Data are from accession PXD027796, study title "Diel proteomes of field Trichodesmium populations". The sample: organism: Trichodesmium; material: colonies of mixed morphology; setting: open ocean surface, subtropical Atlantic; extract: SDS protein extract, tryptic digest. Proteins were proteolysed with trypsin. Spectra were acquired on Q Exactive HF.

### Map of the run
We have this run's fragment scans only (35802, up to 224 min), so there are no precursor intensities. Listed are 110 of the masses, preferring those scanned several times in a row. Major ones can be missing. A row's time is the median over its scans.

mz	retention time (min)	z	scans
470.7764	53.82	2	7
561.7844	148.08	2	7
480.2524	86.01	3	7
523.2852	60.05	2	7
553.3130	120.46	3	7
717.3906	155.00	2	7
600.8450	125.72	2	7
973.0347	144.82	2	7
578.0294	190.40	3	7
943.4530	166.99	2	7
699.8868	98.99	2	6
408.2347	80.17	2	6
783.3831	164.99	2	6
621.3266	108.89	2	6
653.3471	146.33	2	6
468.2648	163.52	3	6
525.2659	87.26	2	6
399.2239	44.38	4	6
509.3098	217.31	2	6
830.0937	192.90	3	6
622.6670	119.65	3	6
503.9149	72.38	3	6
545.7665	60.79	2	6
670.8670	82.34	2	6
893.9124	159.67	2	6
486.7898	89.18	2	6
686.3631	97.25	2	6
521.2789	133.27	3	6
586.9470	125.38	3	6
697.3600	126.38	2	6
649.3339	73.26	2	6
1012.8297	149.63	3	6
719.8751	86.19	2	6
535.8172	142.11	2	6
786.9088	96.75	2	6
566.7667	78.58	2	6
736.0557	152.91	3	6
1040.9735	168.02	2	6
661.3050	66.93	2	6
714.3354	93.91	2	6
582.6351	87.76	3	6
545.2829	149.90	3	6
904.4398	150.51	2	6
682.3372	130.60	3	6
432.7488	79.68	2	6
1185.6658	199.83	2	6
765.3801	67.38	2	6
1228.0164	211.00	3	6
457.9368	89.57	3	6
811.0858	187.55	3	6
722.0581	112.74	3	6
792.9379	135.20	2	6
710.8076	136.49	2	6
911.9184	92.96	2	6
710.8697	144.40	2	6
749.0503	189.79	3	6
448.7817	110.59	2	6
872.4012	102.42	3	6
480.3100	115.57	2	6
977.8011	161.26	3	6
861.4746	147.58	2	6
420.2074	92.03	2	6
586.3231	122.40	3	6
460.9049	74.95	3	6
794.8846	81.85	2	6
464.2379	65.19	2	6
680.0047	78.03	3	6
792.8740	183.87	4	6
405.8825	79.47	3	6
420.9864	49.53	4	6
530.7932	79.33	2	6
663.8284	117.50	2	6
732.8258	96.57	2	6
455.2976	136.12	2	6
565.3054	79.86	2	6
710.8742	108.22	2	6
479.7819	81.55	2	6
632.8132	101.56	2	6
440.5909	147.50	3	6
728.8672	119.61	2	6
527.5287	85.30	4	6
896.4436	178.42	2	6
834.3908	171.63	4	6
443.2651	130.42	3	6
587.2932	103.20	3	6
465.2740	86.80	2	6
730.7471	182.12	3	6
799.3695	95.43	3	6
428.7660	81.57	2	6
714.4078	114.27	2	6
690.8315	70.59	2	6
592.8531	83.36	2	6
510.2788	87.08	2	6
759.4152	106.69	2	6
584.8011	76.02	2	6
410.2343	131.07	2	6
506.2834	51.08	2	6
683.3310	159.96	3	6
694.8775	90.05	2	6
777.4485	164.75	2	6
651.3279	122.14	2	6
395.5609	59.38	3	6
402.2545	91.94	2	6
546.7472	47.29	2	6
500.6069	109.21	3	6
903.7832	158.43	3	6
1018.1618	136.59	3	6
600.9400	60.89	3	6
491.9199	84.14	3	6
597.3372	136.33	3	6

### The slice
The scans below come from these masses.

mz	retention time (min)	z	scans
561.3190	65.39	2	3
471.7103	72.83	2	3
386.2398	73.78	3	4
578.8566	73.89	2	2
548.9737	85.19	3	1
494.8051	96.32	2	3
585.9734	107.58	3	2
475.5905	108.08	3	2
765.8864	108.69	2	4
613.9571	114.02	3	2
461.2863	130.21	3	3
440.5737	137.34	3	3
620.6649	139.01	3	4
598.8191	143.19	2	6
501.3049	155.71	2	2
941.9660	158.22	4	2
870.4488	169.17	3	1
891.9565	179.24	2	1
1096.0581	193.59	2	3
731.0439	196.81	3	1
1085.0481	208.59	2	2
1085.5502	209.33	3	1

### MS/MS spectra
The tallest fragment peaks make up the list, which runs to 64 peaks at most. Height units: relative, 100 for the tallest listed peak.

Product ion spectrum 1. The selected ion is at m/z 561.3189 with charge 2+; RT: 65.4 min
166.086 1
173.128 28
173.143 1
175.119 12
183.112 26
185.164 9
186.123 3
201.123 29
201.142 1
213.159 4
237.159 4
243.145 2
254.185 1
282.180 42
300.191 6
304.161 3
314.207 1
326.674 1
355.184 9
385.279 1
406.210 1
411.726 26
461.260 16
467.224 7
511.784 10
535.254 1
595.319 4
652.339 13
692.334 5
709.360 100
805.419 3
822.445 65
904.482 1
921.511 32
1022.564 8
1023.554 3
Assigned peaks:
* 709.360 = y5
* 822.445 = y6
* 282.180 = b3-18
* 921.511 = y7
* 201.123 = b2
* 173.128 = a2
* 411.726 = y6^2
* 183.112 = b2-18
* 461.260 = y7^2
* 175.119 = y1
* 185.164 = int IV-28
* 355.184 = y5^2
* 300.191 = b3
* 692.334 = y5-17
* 595.319 = y4
* 213.159 = int IV
* 805.419 = y6-17
* 904.482 = y7-17
First choice: SIVLNEYKR (0.90)

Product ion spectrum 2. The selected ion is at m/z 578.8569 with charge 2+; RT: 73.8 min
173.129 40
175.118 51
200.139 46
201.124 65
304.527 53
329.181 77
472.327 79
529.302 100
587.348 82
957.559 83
Assigned peaks:
* 957.559 = y8
* 587.348 = y5
* 472.327 = y4
* 329.181 = b3
* 175.118 = y1
* 200.139 = b2
First choice: AKEIKDLLAR (0.98)

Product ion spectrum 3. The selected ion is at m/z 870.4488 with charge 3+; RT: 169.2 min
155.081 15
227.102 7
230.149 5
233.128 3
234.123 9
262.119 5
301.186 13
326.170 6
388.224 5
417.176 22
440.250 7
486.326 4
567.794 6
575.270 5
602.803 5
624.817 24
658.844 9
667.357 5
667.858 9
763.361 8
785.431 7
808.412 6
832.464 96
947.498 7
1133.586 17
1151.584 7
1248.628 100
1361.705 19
Assigned peaks:
* 1248.628 = b11
* 832.464 = y7
* 624.817 = b11^2
* 417.176 = int PGFD
* 1361.705 = b12
* 1133.586 = y10-18
* 155.081 = int PG
* 234.123 = int NF-28
* 1151.584 = y10
* 947.498 = y8
* 230.149 = b2
* 575.270 = b5
* 262.119 = int NF
First choice: KTETDNGKINFIPGFDPYIGNIR (0.90)

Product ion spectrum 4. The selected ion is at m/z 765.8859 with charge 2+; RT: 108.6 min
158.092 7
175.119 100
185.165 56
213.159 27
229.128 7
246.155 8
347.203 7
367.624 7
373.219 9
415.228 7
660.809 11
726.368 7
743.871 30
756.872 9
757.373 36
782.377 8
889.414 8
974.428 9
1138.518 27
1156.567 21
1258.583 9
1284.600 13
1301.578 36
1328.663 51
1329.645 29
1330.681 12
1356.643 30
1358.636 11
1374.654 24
Assigned peaks: nothing assigned
First choice: no confident match

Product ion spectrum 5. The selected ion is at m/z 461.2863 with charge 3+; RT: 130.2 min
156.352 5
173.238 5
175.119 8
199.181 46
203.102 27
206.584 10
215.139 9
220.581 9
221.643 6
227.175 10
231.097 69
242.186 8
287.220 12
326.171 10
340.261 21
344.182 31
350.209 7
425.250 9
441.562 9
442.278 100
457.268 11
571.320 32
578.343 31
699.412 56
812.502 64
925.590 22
Assigned peaks:
* 442.278 = y4
* 231.097 = int TE
* 812.502 = y7
* 699.412 = y6
* 199.181 = a2
* 571.320 = y5
* 578.343 = y10^2
* 344.182 = int LTE
* 203.102 = int TE-28
* 925.590 = y8
* 457.268 = b4
* 326.171 = int LTE-18
* 227.175 = b2
* 215.139 = int LT
* 425.250 = y4-17
* 175.119 = y1
* 242.186 = int LK
* 350.209 = y6^2
* 221.643 = y4^2
First choice: ILTEILKEPGIR (0.99)

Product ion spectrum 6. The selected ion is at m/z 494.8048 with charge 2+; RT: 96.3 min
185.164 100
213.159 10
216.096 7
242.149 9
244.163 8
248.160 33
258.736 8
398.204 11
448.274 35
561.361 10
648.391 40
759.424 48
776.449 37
Assigned peaks:
* 185.164 = a2
* 759.424 = y7-17
* 648.391 = y6
* 776.449 = y7
* 448.274 = y4
* 248.160 = y2
* 213.159 = b2
* 561.361 = y5
* 242.149 = int LQ
* 216.096 = int QS
First choice: VLQSLSLTK (0.99)

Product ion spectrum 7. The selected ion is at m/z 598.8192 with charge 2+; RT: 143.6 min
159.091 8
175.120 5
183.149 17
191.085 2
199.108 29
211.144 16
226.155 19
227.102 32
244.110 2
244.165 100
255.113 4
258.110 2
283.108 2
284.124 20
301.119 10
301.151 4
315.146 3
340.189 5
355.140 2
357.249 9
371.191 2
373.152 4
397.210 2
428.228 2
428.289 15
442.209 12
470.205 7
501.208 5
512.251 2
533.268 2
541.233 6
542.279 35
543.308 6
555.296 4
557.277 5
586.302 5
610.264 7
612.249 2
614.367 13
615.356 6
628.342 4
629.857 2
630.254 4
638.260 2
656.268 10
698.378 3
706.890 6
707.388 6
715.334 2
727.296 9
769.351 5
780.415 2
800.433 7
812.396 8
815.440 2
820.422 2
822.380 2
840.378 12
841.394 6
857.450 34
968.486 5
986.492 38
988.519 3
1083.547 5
Assigned peaks:
* 244.165 = y2
* 986.492 = y9
* 542.279 = y10^2
* 857.450 = y8
* 227.102 = int PE
* 199.108 = int PE-28
* 284.124 = int PEG
* 226.155 = y2-18
* 183.149 = a2
* 211.144 = b2
* 428.289 = y4
* 840.378 = b8
* 656.268 = int PEGWAD
* 357.249 = y3
* 812.396 = a8
* 159.091 = Imm-W
* 800.433 = y7
* 470.205 = int PEGW
* 543.308 = y5
* 769.351 = b7
* 340.189 = b3
* 968.486 = y9-18
* 1083.547 = y10
* 373.152 = int EGW
* 315.146 = int GWA
* 822.380 = b8-18
* 397.210 = b4
* 371.191 = int ADAL
* 258.110 = int ADA
* 533.268 = y10-18^2
* 244.110 = int GW
* 355.140 = int EGW-18
First choice: LPEGWADALPK (0.99)

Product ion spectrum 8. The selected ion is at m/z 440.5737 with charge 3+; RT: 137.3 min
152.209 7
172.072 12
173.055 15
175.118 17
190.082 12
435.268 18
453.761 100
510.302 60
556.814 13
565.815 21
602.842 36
Assigned peaks:
* 453.761 = y7^2
* 510.302 = y8^2
* 565.815 = y9-18^2
* 175.118 = y1
* 172.072 = b2
First choice: NGEITVREFVR (0.55) or NGEISVR(me)EFVR (0.15) or NGEISVRE(me)FVR (0.15) or another sequence or form (0.15)

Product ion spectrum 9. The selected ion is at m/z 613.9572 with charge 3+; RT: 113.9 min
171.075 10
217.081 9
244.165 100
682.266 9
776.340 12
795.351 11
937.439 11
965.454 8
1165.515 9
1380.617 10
Assigned peaks:
* 244.165 = y2
* 776.340 = y7
* 795.351 = b7
* 682.266 = b6
* 217.081 = b2
* 965.454 = b9
First choice: TDSQLDLVAVNDTSDPK with a sodium ion in place of a proton (+21.982 Da); the site is not settled (0.40) or another sequence or form (0.60)

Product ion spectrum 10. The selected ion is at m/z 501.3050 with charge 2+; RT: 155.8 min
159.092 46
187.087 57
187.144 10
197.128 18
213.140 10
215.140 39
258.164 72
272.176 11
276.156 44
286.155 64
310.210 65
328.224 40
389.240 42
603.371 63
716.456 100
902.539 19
Assigned peaks:
* 716.456 = y6
* 286.155 = b2
* 603.371 = y5
* 159.092 = Imm-W
* 276.156 = y2
* 389.240 = y3
* 328.224 = int ITL
* 215.140 = int IT
* 902.539 = y7
* 197.128 = int IT-18
* 187.144 = int IT-28
First choice: VWITLLEK (0.99)

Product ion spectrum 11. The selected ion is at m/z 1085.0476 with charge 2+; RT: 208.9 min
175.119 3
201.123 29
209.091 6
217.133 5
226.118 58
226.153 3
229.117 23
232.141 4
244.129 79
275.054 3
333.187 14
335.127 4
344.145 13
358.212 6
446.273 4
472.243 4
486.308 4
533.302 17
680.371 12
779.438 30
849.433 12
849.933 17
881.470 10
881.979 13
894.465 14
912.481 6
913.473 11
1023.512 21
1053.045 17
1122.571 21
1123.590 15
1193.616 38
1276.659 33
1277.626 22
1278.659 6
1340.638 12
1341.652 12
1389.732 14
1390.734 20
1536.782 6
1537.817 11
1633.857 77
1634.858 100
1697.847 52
Assigned peaks: nothing assigned
First choice: unknown

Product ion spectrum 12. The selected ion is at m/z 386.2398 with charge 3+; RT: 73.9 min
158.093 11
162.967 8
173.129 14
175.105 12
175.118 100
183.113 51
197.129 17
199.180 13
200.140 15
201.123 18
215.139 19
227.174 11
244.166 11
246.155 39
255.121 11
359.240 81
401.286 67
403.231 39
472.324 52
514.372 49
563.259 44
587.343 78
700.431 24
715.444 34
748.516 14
The same neutral mass as scan 2, at another charge and at about the same time. The peaks in common include scan 2's b2, y1, y4 and y5.
Assigned peaks:
* 175.118 = y1
* 359.240 = y3
* 587.343 = y5
* 472.324 = y4
* 183.113 = b2-17
* 246.155 = y2
* 715.444 = y6
* 200.140 = b2
* 199.180 = int LL-28
* 158.093 = y1-17
* 227.174 = int LL
First choice: AKEIKDLLAR (0.99)

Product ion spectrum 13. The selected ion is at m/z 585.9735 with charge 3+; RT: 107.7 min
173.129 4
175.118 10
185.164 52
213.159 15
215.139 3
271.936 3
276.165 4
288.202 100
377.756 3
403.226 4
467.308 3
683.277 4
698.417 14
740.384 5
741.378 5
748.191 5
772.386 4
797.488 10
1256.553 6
Assigned peaks:
* 288.202 = y2
* 185.164 = a2
* 213.159 = b2
* 698.417 = y6-64
* 175.118 = y1
* 797.488 = y7-64
* 740.384 = y14-64^2
* 772.386 = y14^2
* 403.226 = y3
First choice: IVSGGTENHVM(ox)LVDLR (0.90)

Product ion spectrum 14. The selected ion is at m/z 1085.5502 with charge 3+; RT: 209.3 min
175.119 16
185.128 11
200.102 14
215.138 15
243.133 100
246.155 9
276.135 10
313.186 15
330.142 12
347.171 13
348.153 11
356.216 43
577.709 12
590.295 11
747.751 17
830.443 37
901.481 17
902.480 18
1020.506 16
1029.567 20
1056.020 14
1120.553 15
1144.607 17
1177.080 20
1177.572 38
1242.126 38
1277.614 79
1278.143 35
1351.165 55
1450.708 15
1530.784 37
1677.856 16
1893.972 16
Assigned peaks:
* 243.133 = b2
* 356.216 = b3
* 1177.572 = b21^2
* 1530.784 = y14
* 830.443 = y7
* 1177.080 = y21^2
* 1029.567 = y9
* 902.480 = y8 iso1
* 901.481 = y8
* 1677.856 = y15
* 1020.506 = y18^2
* 175.119 = y1
* 1120.553 = y20^2
* 215.138 = a2
* 313.186 = int LAQ
* 200.102 = int AQ
* 1056.020 = y19^2
* 347.171 = int AQF
* 330.142 = int FAE-18
* 348.153 = int FAE
* 185.128 = int LA
* 276.135 = int QF
* 246.155 = y2
First choice: LELAQFAELEAFSQFASDLDKATQNQLAR (0.90)

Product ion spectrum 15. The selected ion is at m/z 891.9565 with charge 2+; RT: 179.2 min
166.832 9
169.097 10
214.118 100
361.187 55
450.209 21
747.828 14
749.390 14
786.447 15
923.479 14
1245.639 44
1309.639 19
Assigned peaks:
* 214.118 = b2
* 361.187 = b3
* 1245.639 = y13-64
* 450.209 = y4
* 1309.639 = y13
* 786.447 = y8-64
* 749.390 = y7
First choice: VNFIDSSGLTSLVAGM(ox)R (0.90)

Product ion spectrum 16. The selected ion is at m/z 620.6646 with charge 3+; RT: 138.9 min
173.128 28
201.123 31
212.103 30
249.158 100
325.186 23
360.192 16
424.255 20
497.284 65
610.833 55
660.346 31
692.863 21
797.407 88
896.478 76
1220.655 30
Assigned peaks:
* 249.158 = a2
* 797.407 = y6
* 896.478 = y7
* 497.284 = y4
* 610.833 = y10^2
* 201.123 = int TV
* 660.346 = y5
* 1220.655 = y10
* 212.103 = int PN
* 173.128 = int TV-28
* 325.186 = int PNI
* 424.255 = int PNIV
* 360.192 = b3-18
First choice: YLTVYPNIVHYPQPR (0.90)

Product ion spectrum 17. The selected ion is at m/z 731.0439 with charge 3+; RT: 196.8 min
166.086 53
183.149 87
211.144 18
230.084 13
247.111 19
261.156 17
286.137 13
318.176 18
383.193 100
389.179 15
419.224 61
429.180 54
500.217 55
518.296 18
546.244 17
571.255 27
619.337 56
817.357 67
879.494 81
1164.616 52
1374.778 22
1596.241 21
Assigned peaks:
* 383.193 = int PLGD
* 183.149 = int PL-28
* 879.494 = y8
* 817.357 = b8
* 419.224 = y4
* 619.337 = y6
* 500.217 = int PMAEA
* 429.180 = int PMAE
* 1164.616 = y11
* 571.255 = int PMAEAA
* 1374.778 = y13
* 247.111 = b2
* 518.296 = y5
* 211.144 = int PL
* 318.176 = y3
* 546.244 = b5
* 261.156 = y2
First choice: VM(ox)PMAEAAPLGDLFITVTGNK (0.98)

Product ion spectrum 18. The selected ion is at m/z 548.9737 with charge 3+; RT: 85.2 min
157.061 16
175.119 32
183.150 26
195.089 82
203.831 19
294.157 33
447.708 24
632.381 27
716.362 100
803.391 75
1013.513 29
Assigned peaks:
* 716.362 = y6
* 195.089 = b2
* 803.391 = y7
* 294.157 = b3
* 175.119 = y1
* 1013.513 = y9
* 632.381 = b6
First choice: GHVKPLPLSPSEVER (0.90)

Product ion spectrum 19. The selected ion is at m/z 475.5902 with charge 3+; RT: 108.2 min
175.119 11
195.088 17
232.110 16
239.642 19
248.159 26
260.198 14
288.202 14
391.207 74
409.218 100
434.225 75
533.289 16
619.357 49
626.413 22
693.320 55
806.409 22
Assigned peaks:
* 409.218 = b4
* 434.225 = y4
* 391.207 = b4-18
* 693.320 = y6
* 619.357 = b6
* 248.159 = y2
* 806.409 = y7
* 195.088 = b2
* 533.289 = y5
First choice: HGLTPILC(cam)VGETK (0.99)

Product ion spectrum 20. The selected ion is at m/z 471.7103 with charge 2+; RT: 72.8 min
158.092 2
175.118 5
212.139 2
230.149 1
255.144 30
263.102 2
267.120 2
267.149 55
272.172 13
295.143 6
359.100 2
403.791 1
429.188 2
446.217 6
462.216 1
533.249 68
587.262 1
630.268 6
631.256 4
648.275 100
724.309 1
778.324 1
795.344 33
Assigned peaks:
* 648.275 = y5
* 533.249 = y4
* 267.149 = a2
* 795.344 = y6
* 255.144 = y2-17
* 272.172 = y2
* 446.217 = y3
* 295.143 = b2
* 630.268 = y5-18
* 175.118 = y1
* 263.102 = int FD
* 158.092 = y1-17
* 429.188 = y3-17
* 778.324 = y6-17
First choice: FFDSC(pam)PR (0.90)

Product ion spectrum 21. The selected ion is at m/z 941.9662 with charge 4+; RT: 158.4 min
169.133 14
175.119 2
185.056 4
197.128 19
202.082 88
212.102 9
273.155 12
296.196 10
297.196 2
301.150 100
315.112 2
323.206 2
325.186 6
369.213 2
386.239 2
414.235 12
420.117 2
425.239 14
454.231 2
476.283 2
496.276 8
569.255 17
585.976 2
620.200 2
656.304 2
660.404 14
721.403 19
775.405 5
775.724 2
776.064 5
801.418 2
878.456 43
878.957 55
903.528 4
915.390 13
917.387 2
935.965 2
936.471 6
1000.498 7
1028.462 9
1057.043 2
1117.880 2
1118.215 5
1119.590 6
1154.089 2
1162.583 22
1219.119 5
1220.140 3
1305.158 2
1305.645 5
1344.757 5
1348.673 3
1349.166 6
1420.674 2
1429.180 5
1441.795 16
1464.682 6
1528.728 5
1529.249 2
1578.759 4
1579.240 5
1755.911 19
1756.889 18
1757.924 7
Assigned peaks: nothing assigned
First choice: unassigned

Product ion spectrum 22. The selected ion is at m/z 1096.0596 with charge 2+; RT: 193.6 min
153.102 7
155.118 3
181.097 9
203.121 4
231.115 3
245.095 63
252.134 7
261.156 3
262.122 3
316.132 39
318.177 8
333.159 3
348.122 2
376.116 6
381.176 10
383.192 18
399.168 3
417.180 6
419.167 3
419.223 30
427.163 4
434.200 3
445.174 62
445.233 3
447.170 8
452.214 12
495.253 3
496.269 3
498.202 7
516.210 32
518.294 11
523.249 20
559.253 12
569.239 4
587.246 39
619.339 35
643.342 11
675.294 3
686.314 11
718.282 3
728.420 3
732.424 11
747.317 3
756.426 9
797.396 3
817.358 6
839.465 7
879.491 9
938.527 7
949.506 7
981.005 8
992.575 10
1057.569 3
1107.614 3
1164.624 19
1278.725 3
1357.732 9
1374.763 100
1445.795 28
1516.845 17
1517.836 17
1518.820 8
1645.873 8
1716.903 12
The same neutral mass as scan 17, in a different charge state, but 3 min earlier. A modification may sit on another residue here, which would move the fragments between the two sites. The peaks in common include scan 17's y2, y3, y4, y5, y6, y8, y11 and y13.
Assigned peaks:
* 1374.763 = y13
* 245.095 = int PM(ox)
* 445.174 = int PM(ox)AE
* 587.246 = int PM(ox)AEAA
* 316.132 = int PM(ox)A
* 619.339 = y6
* 516.210 = int PM(ox)AEA
* 419.223 = y4
* 1445.795 = y14
* 1164.624 = y11
* 383.192 = int PLGD
* 1517.836 = y15 iso1
* 1516.845 = y15
* 1716.903 = y17
* 732.424 = y7
* 518.294 = y5
* 643.342 = int PLGDLF
* 992.575 = y9
* 879.491 = y8
* 1357.732 = y13-17
* 318.177 = y3
* 1645.873 = y16
* 447.170 = int MPM(ox)A
* 981.005 = y19^2
* 817.358 = b8
* 203.121 = a2
* 1107.614 = y10
* 231.115 = b2
* 261.156 = y2
* 348.122 = int M(ox)AE
First choice: VMPM(ox)AEAAPLGDLFITVTGNK (0.99)

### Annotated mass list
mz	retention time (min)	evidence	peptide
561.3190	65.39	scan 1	SIVLNEYKR
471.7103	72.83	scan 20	FFDSC(pam)PR
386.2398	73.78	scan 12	AKEIKDLLAR
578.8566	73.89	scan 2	AKEIKDLLAR
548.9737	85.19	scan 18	GHVKPLPLSPSEVER
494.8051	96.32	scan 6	VLQSLSLTK
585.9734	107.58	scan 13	IVSGGTENHVM(ox)LVDLR
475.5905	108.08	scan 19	HGLTPILC(cam)VGETK
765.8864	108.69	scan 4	unlabelled
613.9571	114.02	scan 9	TDSQLDLVAVNDTSDPK with a sodium ion in place of a proton (+21.982 Da); the site is not settled (only a guess)
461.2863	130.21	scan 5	ILTEILKEPGIR
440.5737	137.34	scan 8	NGEITVREFVR (uncertain)
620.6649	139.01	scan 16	YLTVYPNIVHYPQPR
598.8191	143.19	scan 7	LPEGWADALPK
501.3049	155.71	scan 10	VWITLLEK
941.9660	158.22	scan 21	unlabelled
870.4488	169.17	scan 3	KTETDNGKINFIPGFDPYIGNIR
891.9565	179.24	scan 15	VNFIDSSGLTSLVAGM(ox)R
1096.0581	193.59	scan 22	VMPM(ox)AEAAPLGDLFITVTGNK
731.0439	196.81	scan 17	VM(ox)PMAEAAPLGDLFITVTGNK
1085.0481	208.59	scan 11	unlabelled
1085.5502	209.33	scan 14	LELAQFAELEAFSQFASDLDKATQNQLAR